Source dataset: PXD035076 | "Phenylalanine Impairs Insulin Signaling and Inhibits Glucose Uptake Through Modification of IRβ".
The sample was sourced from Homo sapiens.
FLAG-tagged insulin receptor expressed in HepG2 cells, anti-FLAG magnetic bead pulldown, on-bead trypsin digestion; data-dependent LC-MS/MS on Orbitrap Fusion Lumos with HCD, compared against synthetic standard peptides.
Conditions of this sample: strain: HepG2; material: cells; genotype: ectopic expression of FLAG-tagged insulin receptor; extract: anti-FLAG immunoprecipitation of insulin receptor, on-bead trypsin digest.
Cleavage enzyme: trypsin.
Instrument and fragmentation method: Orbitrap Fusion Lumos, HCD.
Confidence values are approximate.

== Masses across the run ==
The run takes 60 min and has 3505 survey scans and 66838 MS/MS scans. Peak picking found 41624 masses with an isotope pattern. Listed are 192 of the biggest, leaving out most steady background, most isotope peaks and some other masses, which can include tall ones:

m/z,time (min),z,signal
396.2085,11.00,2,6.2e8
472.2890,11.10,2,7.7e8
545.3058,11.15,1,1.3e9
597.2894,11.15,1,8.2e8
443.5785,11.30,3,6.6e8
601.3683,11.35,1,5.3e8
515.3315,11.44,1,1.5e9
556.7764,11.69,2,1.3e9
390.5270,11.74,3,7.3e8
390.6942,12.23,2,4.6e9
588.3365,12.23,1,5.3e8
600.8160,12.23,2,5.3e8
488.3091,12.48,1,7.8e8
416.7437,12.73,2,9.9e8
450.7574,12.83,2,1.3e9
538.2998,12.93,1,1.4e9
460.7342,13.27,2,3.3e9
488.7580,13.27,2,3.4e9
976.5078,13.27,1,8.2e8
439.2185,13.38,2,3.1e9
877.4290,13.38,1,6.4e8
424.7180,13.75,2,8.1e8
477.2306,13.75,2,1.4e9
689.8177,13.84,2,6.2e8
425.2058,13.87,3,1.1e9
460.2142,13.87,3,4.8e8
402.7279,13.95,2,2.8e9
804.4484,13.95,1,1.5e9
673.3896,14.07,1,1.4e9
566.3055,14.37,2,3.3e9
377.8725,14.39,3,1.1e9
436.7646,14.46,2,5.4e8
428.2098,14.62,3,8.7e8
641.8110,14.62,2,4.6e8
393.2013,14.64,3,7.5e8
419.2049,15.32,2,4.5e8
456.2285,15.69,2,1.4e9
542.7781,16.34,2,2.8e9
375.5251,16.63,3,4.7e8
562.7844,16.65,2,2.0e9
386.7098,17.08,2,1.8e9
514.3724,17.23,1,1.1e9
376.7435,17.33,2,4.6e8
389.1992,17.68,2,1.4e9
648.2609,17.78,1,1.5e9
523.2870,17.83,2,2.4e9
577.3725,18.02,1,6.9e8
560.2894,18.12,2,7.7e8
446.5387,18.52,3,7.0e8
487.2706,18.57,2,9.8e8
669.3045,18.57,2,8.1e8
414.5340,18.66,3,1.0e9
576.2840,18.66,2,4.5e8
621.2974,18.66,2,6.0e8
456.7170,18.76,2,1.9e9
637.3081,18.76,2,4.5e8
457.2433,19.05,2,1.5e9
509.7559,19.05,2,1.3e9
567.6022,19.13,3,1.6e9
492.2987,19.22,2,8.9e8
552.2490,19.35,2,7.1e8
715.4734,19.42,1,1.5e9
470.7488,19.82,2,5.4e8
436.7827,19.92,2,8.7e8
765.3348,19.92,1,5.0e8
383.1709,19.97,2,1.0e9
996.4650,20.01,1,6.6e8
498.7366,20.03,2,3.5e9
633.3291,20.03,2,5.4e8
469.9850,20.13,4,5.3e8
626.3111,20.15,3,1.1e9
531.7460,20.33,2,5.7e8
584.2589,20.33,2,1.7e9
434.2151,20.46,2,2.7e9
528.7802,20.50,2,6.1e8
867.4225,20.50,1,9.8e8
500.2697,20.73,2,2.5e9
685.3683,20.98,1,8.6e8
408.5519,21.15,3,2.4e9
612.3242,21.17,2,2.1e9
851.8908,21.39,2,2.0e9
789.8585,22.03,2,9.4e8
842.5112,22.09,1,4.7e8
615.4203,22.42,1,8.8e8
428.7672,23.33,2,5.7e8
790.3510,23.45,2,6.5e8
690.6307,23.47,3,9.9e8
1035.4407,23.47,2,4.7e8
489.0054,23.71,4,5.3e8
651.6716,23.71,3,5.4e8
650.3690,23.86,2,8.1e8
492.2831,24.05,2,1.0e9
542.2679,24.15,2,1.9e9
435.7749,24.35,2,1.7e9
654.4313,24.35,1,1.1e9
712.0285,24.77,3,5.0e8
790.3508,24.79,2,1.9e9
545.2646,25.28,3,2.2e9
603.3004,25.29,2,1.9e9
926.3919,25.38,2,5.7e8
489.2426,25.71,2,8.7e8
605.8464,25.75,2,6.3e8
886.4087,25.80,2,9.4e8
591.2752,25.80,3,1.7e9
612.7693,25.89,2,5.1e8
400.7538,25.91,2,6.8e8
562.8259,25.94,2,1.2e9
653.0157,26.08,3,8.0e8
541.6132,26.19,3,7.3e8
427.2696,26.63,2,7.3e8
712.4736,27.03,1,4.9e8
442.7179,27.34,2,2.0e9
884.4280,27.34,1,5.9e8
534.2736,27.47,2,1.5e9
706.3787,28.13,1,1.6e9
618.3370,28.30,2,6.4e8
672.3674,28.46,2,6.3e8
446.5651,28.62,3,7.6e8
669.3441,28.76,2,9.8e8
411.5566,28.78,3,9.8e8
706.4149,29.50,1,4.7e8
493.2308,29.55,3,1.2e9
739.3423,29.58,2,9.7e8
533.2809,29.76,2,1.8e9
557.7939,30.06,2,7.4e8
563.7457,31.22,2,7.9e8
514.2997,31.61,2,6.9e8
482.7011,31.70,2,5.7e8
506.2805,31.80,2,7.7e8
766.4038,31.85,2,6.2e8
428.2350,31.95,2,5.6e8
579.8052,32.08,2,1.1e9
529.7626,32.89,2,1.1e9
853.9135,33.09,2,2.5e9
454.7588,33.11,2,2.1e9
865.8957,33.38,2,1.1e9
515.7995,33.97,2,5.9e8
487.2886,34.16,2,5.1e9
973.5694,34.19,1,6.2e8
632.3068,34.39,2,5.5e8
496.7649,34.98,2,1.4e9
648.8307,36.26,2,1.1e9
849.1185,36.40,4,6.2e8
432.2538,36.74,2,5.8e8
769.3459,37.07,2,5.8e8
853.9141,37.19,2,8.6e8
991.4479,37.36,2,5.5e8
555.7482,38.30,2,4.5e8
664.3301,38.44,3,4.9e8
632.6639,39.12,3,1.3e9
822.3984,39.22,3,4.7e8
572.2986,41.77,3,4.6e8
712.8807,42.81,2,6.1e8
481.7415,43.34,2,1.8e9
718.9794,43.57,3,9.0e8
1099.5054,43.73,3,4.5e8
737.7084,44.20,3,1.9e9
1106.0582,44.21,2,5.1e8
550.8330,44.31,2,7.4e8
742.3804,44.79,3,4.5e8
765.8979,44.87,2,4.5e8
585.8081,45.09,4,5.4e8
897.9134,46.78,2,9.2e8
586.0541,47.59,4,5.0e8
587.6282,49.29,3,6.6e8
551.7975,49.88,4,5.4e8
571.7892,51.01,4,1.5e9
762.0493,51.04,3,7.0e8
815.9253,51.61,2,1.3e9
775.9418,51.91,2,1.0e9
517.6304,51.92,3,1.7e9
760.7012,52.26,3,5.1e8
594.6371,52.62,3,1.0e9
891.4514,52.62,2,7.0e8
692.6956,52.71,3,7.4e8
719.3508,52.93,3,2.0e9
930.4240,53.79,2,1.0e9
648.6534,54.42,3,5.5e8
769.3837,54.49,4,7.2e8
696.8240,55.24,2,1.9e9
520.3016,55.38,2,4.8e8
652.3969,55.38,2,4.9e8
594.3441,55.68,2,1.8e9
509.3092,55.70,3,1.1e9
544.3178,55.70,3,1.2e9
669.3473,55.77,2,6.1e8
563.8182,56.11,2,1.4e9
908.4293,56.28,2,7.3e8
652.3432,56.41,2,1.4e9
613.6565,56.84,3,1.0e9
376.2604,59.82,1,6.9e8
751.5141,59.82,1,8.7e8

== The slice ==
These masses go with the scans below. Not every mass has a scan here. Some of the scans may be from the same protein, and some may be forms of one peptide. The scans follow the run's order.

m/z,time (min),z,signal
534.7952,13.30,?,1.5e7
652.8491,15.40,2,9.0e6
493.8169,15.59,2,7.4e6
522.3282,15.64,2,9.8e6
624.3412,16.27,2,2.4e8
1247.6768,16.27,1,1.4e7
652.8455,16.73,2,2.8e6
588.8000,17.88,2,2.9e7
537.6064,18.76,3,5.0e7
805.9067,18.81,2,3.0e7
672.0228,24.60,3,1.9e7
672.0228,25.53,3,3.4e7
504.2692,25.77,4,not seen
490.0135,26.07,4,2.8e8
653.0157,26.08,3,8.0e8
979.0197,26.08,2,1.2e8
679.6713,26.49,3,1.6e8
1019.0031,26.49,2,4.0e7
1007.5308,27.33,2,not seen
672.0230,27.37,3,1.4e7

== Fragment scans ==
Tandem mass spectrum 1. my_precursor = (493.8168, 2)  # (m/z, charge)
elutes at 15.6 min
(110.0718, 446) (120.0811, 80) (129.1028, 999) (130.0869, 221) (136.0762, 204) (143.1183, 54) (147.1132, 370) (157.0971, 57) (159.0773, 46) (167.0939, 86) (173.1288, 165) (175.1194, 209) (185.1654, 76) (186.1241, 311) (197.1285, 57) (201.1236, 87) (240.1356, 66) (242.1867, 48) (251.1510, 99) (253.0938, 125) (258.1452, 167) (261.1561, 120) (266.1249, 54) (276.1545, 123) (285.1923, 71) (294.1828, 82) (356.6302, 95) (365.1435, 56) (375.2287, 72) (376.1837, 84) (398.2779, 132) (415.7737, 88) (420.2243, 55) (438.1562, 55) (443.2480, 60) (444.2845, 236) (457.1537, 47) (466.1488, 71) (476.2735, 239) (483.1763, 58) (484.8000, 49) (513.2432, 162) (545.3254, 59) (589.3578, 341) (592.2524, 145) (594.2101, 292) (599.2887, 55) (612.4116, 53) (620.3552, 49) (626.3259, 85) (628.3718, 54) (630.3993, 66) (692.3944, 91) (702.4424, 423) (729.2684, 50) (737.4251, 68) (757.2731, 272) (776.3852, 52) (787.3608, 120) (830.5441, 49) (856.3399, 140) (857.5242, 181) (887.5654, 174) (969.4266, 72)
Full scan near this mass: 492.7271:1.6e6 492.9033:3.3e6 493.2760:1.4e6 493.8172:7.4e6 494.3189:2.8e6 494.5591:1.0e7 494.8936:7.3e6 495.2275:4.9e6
Ranked matches:
1. VGKIITVEK - firm
Interpreted peaks: 129.1028 a2; 130.0869 y1-17; 147.1132 y1; 157.0971 b2; 173.1288 internal TV-28; 186.1241 internal GK; 201.1236 internal TV; 242.1867 internal KI; 258.1452 y2-18; 276.1545 y2; 285.1923 b3; 375.2287 y3; 398.2779 b4; 415.7737 y7^2+; 444.2845 y8^2+; 476.2735 y4; 589.3578 y5; 612.4116 b6; 702.4424 y6; 830.5441 y7; 887.5654 y8

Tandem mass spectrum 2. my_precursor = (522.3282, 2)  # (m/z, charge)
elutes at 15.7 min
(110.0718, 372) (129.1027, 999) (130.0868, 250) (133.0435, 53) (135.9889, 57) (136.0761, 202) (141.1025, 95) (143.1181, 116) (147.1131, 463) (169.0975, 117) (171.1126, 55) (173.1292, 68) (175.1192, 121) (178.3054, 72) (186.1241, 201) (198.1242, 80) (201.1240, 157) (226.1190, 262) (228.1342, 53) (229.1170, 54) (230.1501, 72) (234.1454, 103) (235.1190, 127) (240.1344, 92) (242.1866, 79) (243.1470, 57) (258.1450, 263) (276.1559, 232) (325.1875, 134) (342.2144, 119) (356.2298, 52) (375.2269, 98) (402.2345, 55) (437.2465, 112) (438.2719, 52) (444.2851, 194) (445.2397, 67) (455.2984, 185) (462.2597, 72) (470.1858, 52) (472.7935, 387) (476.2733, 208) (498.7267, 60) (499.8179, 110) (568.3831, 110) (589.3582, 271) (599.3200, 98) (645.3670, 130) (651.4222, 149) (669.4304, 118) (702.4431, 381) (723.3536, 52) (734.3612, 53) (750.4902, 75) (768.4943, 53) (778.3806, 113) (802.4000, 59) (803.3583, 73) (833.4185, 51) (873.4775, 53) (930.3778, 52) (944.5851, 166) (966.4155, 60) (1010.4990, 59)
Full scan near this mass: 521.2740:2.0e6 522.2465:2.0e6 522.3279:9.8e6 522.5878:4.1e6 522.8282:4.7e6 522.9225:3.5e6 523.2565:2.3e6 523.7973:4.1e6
Relative to scan 1, this peptide measures about 57.02 Da heavier. The peaks in common include scan 1's y1, y2, y3, y4, y5 and y6. Shifted by that mass, divided by the ion's charge: scan 1's b3 to 342.2144, b4 to 455.2984, b6 to 669.4304, y7^2+ to 444.2851, y8 to 944.5851.
Ranked matches:
1. VGK(+57.02)IITVEK - good
Interpreted peaks: 129.1027 a2; 130.0868 y1-17; 147.1131 y1; 173.1292 internal TV-28; 201.1240 internal TV; 229.1170 internal VE; 243.1470 internal GK(+57.02); 258.1450 y2-18; 276.1559 y2; 325.1875 b3-17; 342.2144 b3; 356.2298 internal GK(+57.02)I; 375.2269 y3; 438.2719 b4-17; 444.2851 y7^2+; 455.2984 b4; 472.7935 y8^2+; 476.2733 y4; 568.3831 b5; 589.3582 y5; 651.4222 b6-18; 669.4304 b6; 702.4431 y6; 750.4902 b7-18; 768.4943 b7; 944.5851 y8

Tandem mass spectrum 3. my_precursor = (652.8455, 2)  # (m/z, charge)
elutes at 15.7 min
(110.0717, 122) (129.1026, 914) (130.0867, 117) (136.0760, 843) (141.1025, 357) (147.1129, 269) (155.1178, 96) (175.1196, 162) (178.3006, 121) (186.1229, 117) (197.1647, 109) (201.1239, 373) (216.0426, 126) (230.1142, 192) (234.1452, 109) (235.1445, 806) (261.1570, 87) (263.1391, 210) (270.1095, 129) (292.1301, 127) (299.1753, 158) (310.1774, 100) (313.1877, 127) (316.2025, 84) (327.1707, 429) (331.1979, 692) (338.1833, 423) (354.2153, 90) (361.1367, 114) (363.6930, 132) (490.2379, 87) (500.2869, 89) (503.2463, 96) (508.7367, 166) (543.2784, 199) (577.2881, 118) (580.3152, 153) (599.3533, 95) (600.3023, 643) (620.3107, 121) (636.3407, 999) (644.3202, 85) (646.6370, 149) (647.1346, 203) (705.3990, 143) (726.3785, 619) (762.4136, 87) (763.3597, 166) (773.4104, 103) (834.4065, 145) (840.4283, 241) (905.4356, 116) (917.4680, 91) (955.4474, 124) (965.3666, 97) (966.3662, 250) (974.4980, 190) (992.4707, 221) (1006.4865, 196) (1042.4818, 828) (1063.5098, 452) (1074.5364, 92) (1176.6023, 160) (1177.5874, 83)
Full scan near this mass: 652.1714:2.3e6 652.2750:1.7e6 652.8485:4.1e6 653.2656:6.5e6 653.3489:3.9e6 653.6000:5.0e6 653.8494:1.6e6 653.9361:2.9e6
Ranked matches:
1. KLASAAYPD(+57.02)PSK - good
Interpreted peaks: 129.1026 y1-18; 130.0867 y1-17; 136.0760 immonium Y; 147.1129 y1; 230.1142 internal ASA; 234.1452 y2; 313.1877 y3-18; 331.1979 y3; 503.2463 y4; 600.3023 y5; 705.3990 b7; 763.3597 y6; 834.4065 y7; 905.4356 y8; 974.4980 b9; 992.4707 y9; 1063.5098 y10; 1176.6023 y11

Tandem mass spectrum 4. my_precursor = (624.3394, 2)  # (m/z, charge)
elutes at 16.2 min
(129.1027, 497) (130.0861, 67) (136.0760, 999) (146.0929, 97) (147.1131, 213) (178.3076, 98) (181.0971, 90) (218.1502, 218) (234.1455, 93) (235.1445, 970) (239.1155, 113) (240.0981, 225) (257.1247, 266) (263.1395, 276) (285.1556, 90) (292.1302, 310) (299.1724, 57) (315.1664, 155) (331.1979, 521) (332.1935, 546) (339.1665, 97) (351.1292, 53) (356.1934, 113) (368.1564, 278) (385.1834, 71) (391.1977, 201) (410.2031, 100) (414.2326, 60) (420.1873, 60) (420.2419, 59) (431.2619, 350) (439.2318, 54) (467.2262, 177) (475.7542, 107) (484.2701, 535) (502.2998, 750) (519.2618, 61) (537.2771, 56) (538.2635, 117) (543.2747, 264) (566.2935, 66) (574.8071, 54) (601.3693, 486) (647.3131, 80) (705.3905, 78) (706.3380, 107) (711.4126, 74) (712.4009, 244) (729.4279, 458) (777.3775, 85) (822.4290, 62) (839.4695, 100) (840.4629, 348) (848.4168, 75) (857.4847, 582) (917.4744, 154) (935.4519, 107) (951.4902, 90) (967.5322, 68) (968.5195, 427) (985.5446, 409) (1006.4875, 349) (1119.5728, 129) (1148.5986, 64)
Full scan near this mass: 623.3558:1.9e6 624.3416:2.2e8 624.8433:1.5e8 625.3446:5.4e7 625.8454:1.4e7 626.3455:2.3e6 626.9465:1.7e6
Against scan 3, this peptide measures about 57.01 Da lighter. Shared peaks include that scan's b7, y1, y2 and y3. Shifted by that mass: that scan's b9 to 917.4744, y6 to 706.3380, y7 to 777.3775, y8 to 848.4168, y9 to 935.4519.
Ranked matches:
1. KLASAAYPDPSK - firm
Interpreted peaks: 129.1027 y1-18; 130.0861 y1-17; 136.0760 immonium Y; 147.1131 y1; 234.1455 y2; 331.1979 y3; 543.2747 y5; 705.3905 b7; 706.3380 y6; 777.3775 y7; 848.4168 y8; 917.4744 b9; 935.4519 y9; 1006.4875 y10; 1119.5728 y11

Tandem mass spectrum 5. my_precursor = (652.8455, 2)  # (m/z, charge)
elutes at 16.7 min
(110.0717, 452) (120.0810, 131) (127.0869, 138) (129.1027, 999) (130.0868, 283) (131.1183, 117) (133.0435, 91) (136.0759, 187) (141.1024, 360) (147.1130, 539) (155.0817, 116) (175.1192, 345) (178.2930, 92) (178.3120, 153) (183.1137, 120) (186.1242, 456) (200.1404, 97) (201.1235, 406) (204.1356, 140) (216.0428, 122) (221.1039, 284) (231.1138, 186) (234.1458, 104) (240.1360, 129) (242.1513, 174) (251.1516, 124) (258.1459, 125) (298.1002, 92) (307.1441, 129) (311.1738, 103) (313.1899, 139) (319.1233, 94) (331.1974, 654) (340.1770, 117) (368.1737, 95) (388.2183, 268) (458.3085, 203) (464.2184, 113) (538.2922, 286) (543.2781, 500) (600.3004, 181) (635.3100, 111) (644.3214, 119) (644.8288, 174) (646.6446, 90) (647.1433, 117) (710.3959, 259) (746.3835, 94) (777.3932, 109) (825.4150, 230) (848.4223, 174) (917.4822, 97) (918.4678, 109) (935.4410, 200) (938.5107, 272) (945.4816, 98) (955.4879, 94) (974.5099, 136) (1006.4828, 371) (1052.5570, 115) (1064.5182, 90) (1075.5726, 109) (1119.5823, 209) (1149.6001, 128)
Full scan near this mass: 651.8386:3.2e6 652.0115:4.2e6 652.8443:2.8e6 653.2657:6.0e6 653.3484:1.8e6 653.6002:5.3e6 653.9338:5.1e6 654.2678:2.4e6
Ranked matches:
1. (+57.02)-KLASAAYPDPSK - tentative
2. K(+57.02)LASAAYPDPSK - tentative
Interpreted peaks (best match): 129.1027 y1-18; 130.0868 y1-17; 136.0759 immonium Y; 147.1130 y1; 186.1242 b1; 234.1458 y2; 313.1899 y3-18; 331.1974 y3; 543.2781 y5; 644.3214 prec-17^2+; 644.8288 prec-17^2+ 13C; 777.3932 y7; 848.4223 y8; 935.4410 y9; 974.5099 b9; 1006.4828 y10; 1119.5823 y11

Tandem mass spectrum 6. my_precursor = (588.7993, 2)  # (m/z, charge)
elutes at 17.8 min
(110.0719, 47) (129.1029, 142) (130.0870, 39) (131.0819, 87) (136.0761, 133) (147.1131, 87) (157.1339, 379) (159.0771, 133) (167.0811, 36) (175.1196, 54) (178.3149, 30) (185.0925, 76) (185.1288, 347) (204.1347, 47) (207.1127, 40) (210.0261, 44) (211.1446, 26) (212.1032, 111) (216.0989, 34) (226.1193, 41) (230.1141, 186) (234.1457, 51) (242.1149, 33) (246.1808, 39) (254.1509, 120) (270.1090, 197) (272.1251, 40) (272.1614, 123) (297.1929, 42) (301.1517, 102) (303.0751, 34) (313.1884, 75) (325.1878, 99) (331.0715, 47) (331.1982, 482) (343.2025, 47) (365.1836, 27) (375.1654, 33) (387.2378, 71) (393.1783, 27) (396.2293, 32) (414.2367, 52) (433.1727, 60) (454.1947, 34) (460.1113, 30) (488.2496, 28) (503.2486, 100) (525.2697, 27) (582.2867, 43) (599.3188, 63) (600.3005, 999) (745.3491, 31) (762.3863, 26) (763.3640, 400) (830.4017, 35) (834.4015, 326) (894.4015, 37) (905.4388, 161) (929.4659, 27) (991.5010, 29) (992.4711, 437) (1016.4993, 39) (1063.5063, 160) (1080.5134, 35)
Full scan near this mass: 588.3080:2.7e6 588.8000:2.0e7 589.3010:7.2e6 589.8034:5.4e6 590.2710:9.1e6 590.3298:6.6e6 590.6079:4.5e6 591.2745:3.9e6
Compared with scan 4, the neutral mass is about 71.08 Da lighter. Shared peaks include that scan's y1, y2 and y3.
Ranked matches:
1. LASAAYPD(+57.02)PSK - good
Interpreted peaks: 129.1029 y1-18; 130.0870 y1-17; 131.0819 internal AS-28; 136.0761 immonium Y; 147.1131 y1; 157.1339 a2; 159.0771 internal AS; 167.0811 internal PS-18; 185.0925 internal PS; 185.1288 b2; 212.1032 internal ASA-18; 230.1141 internal ASA; 234.1457 y2; 242.1149 internal PD(+57.02)-28; 254.1509 b3-18; 270.1090 internal PD(+57.02); 272.1614 b3; 301.1517 internal ASAA; 313.1884 y3-18; 325.1878 b4-18; 331.1982 y3; 343.2025 b4; 393.1783 internal SAAY; 396.2293 b5-18; 414.2367 b5; 433.1727 internal YPD(+57.02); 454.1947 internal PD(+57.02)PS; 503.2486 y4; 582.2867 y5-18; 600.3005 y5; 745.3491 y6-18; 763.3640 y6; 834.4015 y7; 905.4388 y8; 992.4711 y9; 1063.5063 y10

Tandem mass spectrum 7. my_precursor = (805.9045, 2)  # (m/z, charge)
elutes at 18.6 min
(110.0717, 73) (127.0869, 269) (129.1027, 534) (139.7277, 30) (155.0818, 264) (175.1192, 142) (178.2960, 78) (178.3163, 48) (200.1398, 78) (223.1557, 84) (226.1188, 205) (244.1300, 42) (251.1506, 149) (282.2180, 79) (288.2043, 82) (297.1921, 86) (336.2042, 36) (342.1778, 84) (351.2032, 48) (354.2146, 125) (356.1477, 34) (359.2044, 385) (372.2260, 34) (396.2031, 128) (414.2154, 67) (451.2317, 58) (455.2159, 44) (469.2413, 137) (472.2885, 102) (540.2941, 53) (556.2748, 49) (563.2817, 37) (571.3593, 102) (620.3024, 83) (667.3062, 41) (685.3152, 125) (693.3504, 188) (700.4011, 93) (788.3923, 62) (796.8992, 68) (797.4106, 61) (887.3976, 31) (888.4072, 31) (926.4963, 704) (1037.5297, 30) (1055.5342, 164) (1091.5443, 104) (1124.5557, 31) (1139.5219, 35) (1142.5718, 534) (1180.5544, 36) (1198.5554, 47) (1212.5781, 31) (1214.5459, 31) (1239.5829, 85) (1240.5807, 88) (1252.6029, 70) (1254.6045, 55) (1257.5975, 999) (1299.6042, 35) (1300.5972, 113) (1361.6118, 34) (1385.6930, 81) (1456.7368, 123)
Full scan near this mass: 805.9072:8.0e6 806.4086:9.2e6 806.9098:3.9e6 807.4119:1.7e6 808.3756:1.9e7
Ranked matches:
1. GPAKN(+0.98)SEPEEVIPSR - firm
Interpreted peaks: 127.0869 a2; 155.0818 b2; 175.1192 y1; 200.1398 internal AK; 226.1188 b3; 244.1300 internal KN(+0.98); 297.1921 internal PAK; 336.2042 b4-18; 342.1778 y3-17; 354.2146 b4; 356.1477 internal EPE; 359.2044 y3; 451.2317 b5-18; 455.2159 internal PEEV; 469.2413 b5; 472.2885 y4; 556.2748 b6; 571.3593 y5; 620.3024 y11-18^2+; 667.3062 b7-18; 685.3152 b7; 693.3504 y12^2+; 700.4011 y6; 796.8992 prec-18^2+; 926.4963 y8; 1037.5297 y9-18; 1055.5342 y9; 1124.5557 y10-18; 1139.5219 b11; 1142.5718 y10; 1239.5829 y11-18; 1240.5807 y11-17; 1252.6029 b12; 1257.5975 y11; 1385.6930 y12; 1456.7368 y13

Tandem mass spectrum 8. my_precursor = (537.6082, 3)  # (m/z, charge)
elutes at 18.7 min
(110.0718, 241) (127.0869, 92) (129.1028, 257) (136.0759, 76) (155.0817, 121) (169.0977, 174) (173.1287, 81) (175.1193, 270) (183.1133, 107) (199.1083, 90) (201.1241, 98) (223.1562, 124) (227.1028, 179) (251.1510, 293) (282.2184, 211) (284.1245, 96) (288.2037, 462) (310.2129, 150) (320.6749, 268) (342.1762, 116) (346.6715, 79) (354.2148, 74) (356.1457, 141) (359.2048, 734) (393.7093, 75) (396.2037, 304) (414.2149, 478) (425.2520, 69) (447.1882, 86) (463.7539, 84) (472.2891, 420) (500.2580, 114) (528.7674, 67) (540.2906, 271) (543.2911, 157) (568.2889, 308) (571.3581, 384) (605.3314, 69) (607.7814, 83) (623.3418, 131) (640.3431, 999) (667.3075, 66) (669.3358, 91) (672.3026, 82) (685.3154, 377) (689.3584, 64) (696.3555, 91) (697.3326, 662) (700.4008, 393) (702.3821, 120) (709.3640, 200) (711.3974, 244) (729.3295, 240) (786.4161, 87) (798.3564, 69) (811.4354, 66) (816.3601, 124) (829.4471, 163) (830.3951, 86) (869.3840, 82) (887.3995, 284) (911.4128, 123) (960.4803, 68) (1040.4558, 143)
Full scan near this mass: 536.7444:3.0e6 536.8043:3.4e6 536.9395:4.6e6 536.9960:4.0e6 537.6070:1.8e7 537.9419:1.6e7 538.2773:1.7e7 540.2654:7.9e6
Same neutral mass as scan 7, in a different charge state and at about the same time. The peaks in common include scan 7's b2, b4, b7, y1, y3, y4, y5 and y6.
Ranked matches:
1. GPAKN(+0.98)SEPEEVIPSR - good
Interpreted peaks: 127.0869 a2; 155.0817 b2; 169.0977 b4-17^2+; 175.1193 y1; 310.2129 internal VIP; 342.1762 y3-17; 354.2148 b4; 356.1457 internal EPE; 359.2048 y3; 463.7539 y8^2+; 472.2891 y4; 571.3581 y5; 667.3075 b7-18; 685.3154 b7; 700.4008 y6; 811.4354 y7-18; 829.4471 y7; 911.4128 b9; 1040.4558 b10

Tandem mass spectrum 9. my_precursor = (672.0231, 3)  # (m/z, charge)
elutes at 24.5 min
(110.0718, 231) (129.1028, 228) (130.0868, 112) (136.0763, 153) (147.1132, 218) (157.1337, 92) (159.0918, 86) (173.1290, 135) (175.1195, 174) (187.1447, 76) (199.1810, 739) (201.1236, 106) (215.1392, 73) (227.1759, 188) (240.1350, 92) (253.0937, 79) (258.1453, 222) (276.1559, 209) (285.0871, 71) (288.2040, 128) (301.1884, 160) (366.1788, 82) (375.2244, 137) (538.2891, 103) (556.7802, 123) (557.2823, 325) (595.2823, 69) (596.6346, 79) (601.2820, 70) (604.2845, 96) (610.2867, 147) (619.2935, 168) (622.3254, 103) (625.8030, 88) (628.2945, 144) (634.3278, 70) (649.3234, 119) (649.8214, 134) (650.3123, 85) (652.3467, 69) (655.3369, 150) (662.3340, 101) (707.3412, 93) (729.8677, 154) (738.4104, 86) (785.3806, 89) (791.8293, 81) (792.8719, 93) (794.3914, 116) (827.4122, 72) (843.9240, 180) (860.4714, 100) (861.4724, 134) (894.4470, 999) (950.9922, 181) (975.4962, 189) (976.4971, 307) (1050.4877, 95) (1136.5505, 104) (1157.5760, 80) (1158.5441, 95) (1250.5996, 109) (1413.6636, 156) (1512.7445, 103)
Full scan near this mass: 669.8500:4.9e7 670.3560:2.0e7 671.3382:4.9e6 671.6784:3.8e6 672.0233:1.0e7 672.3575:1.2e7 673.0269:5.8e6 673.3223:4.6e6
Ranked matches:
1. IITVEKH(+57.02)PDADSLYVEK - tentative
2. IITVEK(+57.02)HPDADSLYVEK - speculative
Interpreted peaks (best match): 110.0718 immonium H; 129.1028 y1-18; 130.0868 y1-17; 136.0763 immonium Y; 147.1132 y1; 173.1290 internal TV-28; 187.1447 internal IT-28; 199.1810 a2; 201.1236 internal TV; 215.1392 internal IT; 227.1759 b2; 258.1453 y2-18; 276.1559 y2; 375.2244 y3; 538.2891 y4; 596.6346 y15^3+; 634.3278 y16^3+; 729.8677 y12^2+; 738.4104 y6; 785.3806 y13-18^2+; 794.3914 y13^2+; 843.9240 y14^2+; 894.4470 y15^2+; 950.9922 y16^2+; 1136.5505 y10

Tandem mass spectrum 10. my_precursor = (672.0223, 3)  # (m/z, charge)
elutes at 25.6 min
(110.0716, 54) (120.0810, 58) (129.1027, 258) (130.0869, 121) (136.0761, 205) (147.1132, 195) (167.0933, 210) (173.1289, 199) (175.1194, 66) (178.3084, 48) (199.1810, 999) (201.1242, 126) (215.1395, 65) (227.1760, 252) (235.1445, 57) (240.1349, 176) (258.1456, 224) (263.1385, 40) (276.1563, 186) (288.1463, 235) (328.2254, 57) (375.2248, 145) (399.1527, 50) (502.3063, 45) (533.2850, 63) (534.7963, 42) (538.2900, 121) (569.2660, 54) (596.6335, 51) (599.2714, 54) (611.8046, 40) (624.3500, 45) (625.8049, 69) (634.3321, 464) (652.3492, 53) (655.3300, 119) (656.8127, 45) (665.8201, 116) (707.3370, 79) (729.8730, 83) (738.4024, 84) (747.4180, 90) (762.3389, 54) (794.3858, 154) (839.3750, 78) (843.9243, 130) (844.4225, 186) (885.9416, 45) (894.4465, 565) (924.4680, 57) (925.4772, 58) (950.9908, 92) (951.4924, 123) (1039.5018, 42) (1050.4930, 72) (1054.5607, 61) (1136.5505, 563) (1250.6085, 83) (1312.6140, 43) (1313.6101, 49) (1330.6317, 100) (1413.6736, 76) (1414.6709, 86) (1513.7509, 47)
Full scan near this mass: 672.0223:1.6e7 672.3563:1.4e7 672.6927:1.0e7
Ranked matches:
1. IITVEKH(+57.02)PDADSLYVEK - good
Interpreted peaks: 110.0716 immonium H; 129.1027 y1-18; 130.0869 y1-17; 136.0761 immonium Y; 147.1132 y1; 173.1289 internal TV-28; 199.1810 a2; 201.1242 internal TV; 215.1395 internal IT; 227.1760 b2; 235.1445 internal YV-28; 258.1456 y2-18; 263.1385 internal YV; 276.1563 y2; 328.2254 b3; 375.2248 y3; 399.1527 internal PDAD; 538.2900 y4; 596.6335 y15^3+; 599.2714 internal PDADSL; 634.3321 y16^3+; 656.8127 y11-18^2+; 665.8201 y11^2+; 729.8730 y12^2+; 738.4024 y6; 794.3858 y13^2+; 843.9243 y14^2+; 844.4225 y14^2+ 13C; 885.9416 y15-17^2+; 894.4465 y15^2+; 924.4680 y8; 925.4772 b16-18^2+; 950.9908 y16^2+; 951.4924 y16^2+ 13C; 1039.5018 y9; 1136.5505 y10; 1312.6140 y11-18; 1313.6101 y11-17; 1330.6317 y11

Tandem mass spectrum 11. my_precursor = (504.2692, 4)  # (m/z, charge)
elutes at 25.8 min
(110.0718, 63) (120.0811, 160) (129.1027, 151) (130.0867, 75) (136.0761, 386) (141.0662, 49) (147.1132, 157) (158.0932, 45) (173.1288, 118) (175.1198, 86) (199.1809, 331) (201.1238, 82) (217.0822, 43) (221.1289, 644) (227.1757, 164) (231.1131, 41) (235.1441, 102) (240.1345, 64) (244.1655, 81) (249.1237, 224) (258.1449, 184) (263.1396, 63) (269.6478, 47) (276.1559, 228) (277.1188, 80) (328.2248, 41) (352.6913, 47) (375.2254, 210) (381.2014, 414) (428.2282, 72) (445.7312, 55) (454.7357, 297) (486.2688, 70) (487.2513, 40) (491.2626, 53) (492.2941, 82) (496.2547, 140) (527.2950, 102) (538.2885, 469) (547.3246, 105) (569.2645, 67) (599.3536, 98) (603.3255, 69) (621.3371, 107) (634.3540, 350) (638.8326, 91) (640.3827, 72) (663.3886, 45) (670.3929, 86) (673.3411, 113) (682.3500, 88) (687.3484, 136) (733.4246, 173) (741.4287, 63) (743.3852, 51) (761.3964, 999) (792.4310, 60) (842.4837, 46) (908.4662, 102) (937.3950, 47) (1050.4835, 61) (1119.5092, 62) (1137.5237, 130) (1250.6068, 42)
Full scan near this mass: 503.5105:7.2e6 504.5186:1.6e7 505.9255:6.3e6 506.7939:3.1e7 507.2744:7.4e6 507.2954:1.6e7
Ranked matches:
1. IITVEKHPDAD(+57.02)SLYVEK - speculative
2. IITVEKHPD(+57.02)ADSLYVEK - speculative
3. IITVEKH(+57.02)PDADSLYVEK - speculative
4. IITVE(+57.02)KHPDADSLYVEK - speculative
Interpreted peaks (best match): 110.0718 immonium H; 129.1027 y1-18; 130.0867 y1-17; 136.0761 immonium Y; 147.1132 y1; 199.1809 a2; 227.1757 b2; 258.1449 y2-18; 269.6478 y4^2+; 276.1559 y2; 328.2248 b3; 375.2254 y3; 538.2885 y4; 638.8326 b11^2+; 673.3411 b12-18^2+; 682.3500 b12^2+

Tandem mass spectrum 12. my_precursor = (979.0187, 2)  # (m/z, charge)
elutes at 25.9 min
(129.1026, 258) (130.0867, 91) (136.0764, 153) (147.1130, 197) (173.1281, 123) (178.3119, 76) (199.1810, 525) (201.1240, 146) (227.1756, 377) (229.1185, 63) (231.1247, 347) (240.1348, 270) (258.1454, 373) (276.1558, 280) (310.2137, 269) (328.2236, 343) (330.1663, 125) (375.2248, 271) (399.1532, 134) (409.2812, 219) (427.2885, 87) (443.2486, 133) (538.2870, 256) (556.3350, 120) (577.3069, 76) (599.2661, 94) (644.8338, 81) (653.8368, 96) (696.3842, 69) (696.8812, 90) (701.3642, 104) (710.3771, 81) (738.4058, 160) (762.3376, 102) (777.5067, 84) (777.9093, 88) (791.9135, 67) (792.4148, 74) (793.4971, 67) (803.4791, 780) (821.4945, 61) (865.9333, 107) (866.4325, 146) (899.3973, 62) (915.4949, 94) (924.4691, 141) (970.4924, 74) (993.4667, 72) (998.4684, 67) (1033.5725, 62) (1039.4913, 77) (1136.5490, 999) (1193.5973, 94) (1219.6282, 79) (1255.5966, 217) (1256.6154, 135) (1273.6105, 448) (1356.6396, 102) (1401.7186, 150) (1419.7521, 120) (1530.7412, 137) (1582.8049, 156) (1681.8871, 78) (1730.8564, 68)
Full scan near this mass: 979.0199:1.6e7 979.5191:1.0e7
Against scan 10, this peptide measures about 57.02 Da lighter. The peaks in common include scan 10's y1, y2, y3, y4, y6, y8, y9 and y10. Moved by the same mass, divided by the ion's charge: scan 10's y11 to 1273.6105, y12^2+ to 701.3642, y15^2+ to 865.9333.
Ranked matches:
1. IITVEKHPDADSLYVEK - firm
Interpreted peaks: 129.1026 y1-18; 130.0867 y1-17; 136.0764 immonium Y; 147.1130 y1; 173.1281 internal TV-28; 199.1810 a2; 201.1240 internal TV; 227.1756 b2; 229.1185 internal VE; 258.1454 y2-18; 276.1558 y2; 310.2137 b3-18; 328.2236 b3; 330.1663 internal TVE; 375.2248 y3; 399.1532 internal PDAD; 409.2812 b4-18; 427.2885 b4; 443.2486 internal ITVE; 538.2870 y4; 556.3350 b5; 599.2661 internal PDADSL; 644.8338 b12-18^2+; 653.8368 b12^2+; 701.3642 y12^2+; 710.3771 b13^2+; 738.4058 y6; 791.9135 b14^2+; 792.4148 b14^2+ 13C; 793.4971 a7; 803.4791 b7-18; 821.4945 b7; 865.9333 y15^2+; 866.4325 y15^2+ 13C; 924.4691 y8; 1033.5725 b9; 1039.4913 y9; 1136.5490 y10; 1219.6282 b11; 1255.5966 y11-18; 1273.6105 y11; 1401.7186 y12; 1419.7521 b13; 1530.7412 y13; 1582.8049 b14; 1681.8871 b15; 1730.8564 y15

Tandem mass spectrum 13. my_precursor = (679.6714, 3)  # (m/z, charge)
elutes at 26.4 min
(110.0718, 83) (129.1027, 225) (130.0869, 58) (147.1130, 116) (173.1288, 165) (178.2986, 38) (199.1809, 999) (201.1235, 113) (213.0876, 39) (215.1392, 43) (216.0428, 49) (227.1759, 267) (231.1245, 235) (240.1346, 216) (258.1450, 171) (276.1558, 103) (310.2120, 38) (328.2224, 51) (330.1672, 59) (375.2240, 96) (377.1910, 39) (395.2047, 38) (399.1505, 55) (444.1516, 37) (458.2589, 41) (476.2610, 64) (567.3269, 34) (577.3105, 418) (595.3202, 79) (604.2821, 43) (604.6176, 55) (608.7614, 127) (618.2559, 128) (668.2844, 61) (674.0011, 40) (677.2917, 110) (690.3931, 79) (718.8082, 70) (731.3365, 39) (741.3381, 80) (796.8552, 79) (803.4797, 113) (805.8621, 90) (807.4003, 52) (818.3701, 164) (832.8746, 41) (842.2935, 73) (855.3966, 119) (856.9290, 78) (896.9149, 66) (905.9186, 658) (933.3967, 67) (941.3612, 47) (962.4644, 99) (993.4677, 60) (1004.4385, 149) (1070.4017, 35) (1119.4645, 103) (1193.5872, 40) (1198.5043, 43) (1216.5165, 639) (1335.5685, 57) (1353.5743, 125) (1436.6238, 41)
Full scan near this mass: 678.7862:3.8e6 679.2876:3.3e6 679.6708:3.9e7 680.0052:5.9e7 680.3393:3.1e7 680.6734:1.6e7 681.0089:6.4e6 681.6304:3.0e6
Against scan 10, this peptide measures about 22.95 Da heavier. The peaks in common include that scan's b2, b3, y1, y2 and y3. Moved by the same mass, divided by the ion's charge: that scan's y11 to 1353.5743, y11^2+ to 677.2917, y12^2+ to 741.3381, y13^2+ to 805.8621, y14^2+ to 855.3966.
Ranked matches:
1. IITVEKHPDADSLY(+79.97)VEK - firm
Interpreted peaks: 110.0718 immonium H; 129.1027 y1-18; 130.0869 y1-17; 147.1130 y1; 173.1288 internal TV-28; 199.1809 a2; 201.1235 internal TV; 213.0876 internal PD; 215.1392 internal IT; 216.0428 immonium Y(ph); 227.1759 b2; 258.1450 y2-18; 276.1558 y2; 310.2120 b3-18; 328.2224 b3; 330.1672 internal TVE; 375.2240 y3; 377.1910 internal EKH-18; 395.2047 internal EKH; 399.1505 internal PDAD; 444.1516 internal SLY(+79.97); 458.2589 internal TVEK; 604.2821 y15^3+; 604.6176 y15^3+ 13C; 608.7614 y10^2+; 618.2559 y4; 668.2844 y11-18^2+; 674.0011 prec-17^3+; 677.2917 y11^2+; 731.3365 y5; 741.3381 y12^2+; 796.8552 y13-18^2+; 803.4797 b7-18; 805.8621 y13^2+; 818.3701 y6; 855.3966 y14^2+; 896.9149 y15-18^2+; 905.9186 y15^2+; 933.3967 y7; 962.4644 y16^2+; 1004.4385 y8; 1119.4645 y9; 1198.5043 y10-18; 1216.5165 y10; 1335.5685 y11-18; 1353.5743 y11

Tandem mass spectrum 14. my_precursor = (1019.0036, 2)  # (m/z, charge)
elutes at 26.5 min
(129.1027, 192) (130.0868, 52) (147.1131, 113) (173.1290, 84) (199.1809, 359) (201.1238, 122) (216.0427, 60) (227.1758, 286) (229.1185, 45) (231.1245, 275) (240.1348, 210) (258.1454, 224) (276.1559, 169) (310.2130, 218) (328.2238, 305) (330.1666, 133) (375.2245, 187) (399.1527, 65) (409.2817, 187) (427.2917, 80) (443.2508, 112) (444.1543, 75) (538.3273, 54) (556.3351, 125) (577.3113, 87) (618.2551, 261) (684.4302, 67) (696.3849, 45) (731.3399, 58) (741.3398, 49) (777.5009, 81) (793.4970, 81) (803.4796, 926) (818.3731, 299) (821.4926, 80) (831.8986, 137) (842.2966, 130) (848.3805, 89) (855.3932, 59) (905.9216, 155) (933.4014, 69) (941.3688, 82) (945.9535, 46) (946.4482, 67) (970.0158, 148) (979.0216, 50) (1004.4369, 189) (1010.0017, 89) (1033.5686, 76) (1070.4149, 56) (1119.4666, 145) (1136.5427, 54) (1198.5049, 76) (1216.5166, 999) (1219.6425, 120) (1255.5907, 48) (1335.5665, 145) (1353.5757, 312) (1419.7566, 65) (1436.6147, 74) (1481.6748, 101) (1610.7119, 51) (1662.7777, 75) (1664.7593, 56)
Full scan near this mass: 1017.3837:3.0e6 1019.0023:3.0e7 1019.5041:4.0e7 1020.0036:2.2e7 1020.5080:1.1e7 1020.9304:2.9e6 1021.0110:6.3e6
Same neutral mass as scan 13, in a different charge state and at about the same time. Shared peaks include scan 13's y7, y8, y9, y10, y11, y12^2+, y14^2+ and y15^2+.
Ranked matches:
1. IITVEKHPDADSLY(+79.97)VEK - firm
Interpreted peaks: 129.1027 y1-18; 130.0868 y1-17; 147.1131 y1; 173.1290 internal TV-28; 199.1809 a2; 201.1238 internal TV; 216.0427 immonium Y(ph); 227.1758 b2; 229.1185 internal VE; 258.1454 y2-18; 276.1559 y2; 310.2130 b3-18; 328.2238 b3; 330.1666 internal TVE; 375.2245 y3; 399.1527 internal PDAD; 409.2817 b4-18; 427.2917 b4; 443.2508 internal ITVE; 444.1543 internal SLY(+79.97); 538.3273 b5-18; 556.3351 b5; 618.2551 y4; 684.4302 b6; 731.3399 y5; 741.3398 y12^2+; 793.4970 a7; 803.4796 b7-18; 818.3731 y6; 821.4926 b7; 831.8986 b14^2+; 855.3932 y14^2+; 905.9216 y15^2+; 933.4014 y7; 945.9535 b16^2+; 946.4482 b16^2+ 13C; 970.0158 prec-98^2+; 1004.4369 y8; 1010.0017 prec-18^2+; 1033.5686 b9; 1119.4666 y9; 1198.5049 y10-18; 1216.5166 y10; 1219.6425 b11; 1335.5665 y11-18; 1353.5757 y11; 1419.7566 b13; 1481.6748 y12; 1610.7119 y13; 1662.7777 b14

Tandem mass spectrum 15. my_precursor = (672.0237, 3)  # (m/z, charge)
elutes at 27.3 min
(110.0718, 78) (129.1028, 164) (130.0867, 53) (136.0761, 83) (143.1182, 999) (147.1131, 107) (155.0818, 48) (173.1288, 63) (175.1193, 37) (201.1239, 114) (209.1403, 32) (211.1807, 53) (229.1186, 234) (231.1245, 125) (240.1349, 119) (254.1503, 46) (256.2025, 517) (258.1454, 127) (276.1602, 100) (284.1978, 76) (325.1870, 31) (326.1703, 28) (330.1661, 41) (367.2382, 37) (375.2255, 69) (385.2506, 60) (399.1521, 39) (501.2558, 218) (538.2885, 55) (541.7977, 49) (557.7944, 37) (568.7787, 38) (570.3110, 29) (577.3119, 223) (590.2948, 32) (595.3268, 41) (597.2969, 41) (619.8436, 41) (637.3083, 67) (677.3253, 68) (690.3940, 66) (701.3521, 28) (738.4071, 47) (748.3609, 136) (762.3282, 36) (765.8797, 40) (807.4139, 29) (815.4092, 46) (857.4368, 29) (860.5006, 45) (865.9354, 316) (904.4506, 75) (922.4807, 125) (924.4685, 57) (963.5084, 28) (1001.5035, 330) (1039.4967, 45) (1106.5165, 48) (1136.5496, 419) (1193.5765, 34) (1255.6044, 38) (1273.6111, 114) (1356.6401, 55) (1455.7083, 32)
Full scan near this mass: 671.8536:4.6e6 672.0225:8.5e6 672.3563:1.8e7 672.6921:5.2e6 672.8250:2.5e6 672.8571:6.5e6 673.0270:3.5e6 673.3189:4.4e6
Same precursor as scan 10, but 2 min later. A modification may sit on another residue here, which would move the fragments between the two sites. Recurring here: that scan's y1, y3, y4, y6, y8, y9 and y10.
Ranked matches:
1. (+57.02)-IITVEKHPDADSLYVEK - good
Interpreted peaks: 110.0718 immonium H; 129.1028 y1-18; 130.0867 y1-17; 136.0761 immonium Y; 143.1182 a1; 147.1131 y1; 173.1288 internal TV-28; 201.1239 internal TV; 229.1186 internal VE; 256.2025 a2; 258.1454 y2-18; 284.1978 b2; 330.1661 internal TVE; 367.2382 b3-18; 375.2255 y3; 399.1521 internal PDAD; 538.2885 y4; 568.7787 y10^2+; 637.3083 y11^2+; 701.3521 y12^2+; 738.4071 y6; 765.8797 y13^2+; 815.4092 y14^2+; 860.5006 b7-18; 865.9354 y15^2+; 922.4807 y16^2+; 924.4685 y8; 1039.4967 y9; 1136.5496 y10; 1255.6044 y11-18; 1273.6111 y11

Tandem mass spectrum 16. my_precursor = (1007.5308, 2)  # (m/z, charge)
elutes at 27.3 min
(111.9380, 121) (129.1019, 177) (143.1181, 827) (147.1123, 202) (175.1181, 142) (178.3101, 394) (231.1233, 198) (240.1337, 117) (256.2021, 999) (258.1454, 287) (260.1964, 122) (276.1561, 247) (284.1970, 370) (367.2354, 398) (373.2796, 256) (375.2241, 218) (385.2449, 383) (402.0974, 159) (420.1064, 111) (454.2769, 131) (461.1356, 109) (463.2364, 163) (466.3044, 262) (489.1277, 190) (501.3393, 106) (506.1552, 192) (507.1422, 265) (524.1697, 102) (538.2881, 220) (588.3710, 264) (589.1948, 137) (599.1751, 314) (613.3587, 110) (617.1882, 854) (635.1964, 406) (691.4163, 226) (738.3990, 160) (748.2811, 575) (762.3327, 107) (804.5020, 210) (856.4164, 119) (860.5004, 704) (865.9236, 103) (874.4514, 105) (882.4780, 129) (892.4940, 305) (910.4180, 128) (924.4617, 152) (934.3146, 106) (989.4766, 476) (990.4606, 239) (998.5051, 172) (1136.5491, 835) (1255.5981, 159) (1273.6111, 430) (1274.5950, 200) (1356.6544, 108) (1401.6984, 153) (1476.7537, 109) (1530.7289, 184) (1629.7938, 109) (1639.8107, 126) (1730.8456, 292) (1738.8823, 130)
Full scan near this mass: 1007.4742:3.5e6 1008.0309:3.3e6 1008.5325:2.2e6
Same neutral mass as scan 10, at another charge, but 2 min later. A modification may sit on another residue here, which would move the fragments between the two sites. Shared peaks include that scan's y1, y2, y3, y4, y6, y8 and y10.
Ranked matches:
1. (+57.02)-IITVEKHPDADSLYVEK - fair
Interpreted peaks: 129.1019 y1-18; 143.1181 a1; 147.1123 y1; 256.2021 a2; 258.1454 y2-18; 276.1561 y2; 284.1970 b2; 367.2354 b3-18; 375.2241 y3; 385.2449 b3; 466.3044 b4-18; 538.2881 y4; 613.3587 b5; 738.3990 y6; 860.5004 b7-18; 865.9236 y15^2+; 924.4617 y8; 998.5051 prec-18^2+; 1136.5491 y10; 1255.5981 y11-18; 1273.6111 y11; 1401.6984 y12; 1476.7537 b13; 1530.7289 y13; 1629.7938 y14; 1639.8107 b14; 1730.8456 y15; 1738.8823 b15

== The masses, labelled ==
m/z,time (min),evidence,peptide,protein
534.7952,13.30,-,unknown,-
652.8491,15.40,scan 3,KLASAAYPD(+57.02)PSK,YARS1
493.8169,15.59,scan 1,VGKIITVEK,YARS1
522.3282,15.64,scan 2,VGK(+57.02)IITVEK,YARS1
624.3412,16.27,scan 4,KLASAAYPDPSK,YARS1
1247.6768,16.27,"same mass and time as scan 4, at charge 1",KLASAAYPDPSK,YARS1
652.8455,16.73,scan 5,(+57.02)-KLASAAYPDPSK (site uncertain),YARS1
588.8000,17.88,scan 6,LASAAYPD(+57.02)PSK,YARS1
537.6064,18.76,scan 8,GPAKN(+0.98)SEPEEVIPSR,YARS1
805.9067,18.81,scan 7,GPAKN(+0.98)SEPEEVIPSR,YARS1
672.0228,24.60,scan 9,IITVEKH(+57.02)PDADSLYVEK (only a guess),"YARS1, if the peptide is right"
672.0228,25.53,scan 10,IITVEKH(+57.02)PDADSLYVEK,YARS1
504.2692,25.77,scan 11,IITVEKHPDAD(+57.02)SLYVEK (only a guess),"YARS1, if the peptide is right"
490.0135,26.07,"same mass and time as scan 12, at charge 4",IITVEKHPDADSLYVEK,YARS1
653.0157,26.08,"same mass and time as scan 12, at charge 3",IITVEKHPDADSLYVEK,YARS1
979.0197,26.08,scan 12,IITVEKHPDADSLYVEK,YARS1
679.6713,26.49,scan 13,IITVEKHPDADSLY(+79.97)VEK,YARS1
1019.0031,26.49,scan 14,IITVEKHPDADSLY(+79.97)VEK,YARS1
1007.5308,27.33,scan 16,(+57.02)-IITVEKHPDADSLYVEK (uncertain),"YARS1, if the peptide is right"
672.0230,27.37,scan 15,(+57.02)-IITVEKHPDADSLYVEK,YARS1

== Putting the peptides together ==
- Scans 1, 2, 3, 4, 5, 6, 7, 8, 10, 12, 13, 14 and 15: 5 peptides of Tyrosine--tRNA ligase, cytoplasmic (YARS1, P54577). These scans cover residues 335-346, 353-367 and 372-391 of its 528 residues. Scans 9, 11 and 16 may belong here too.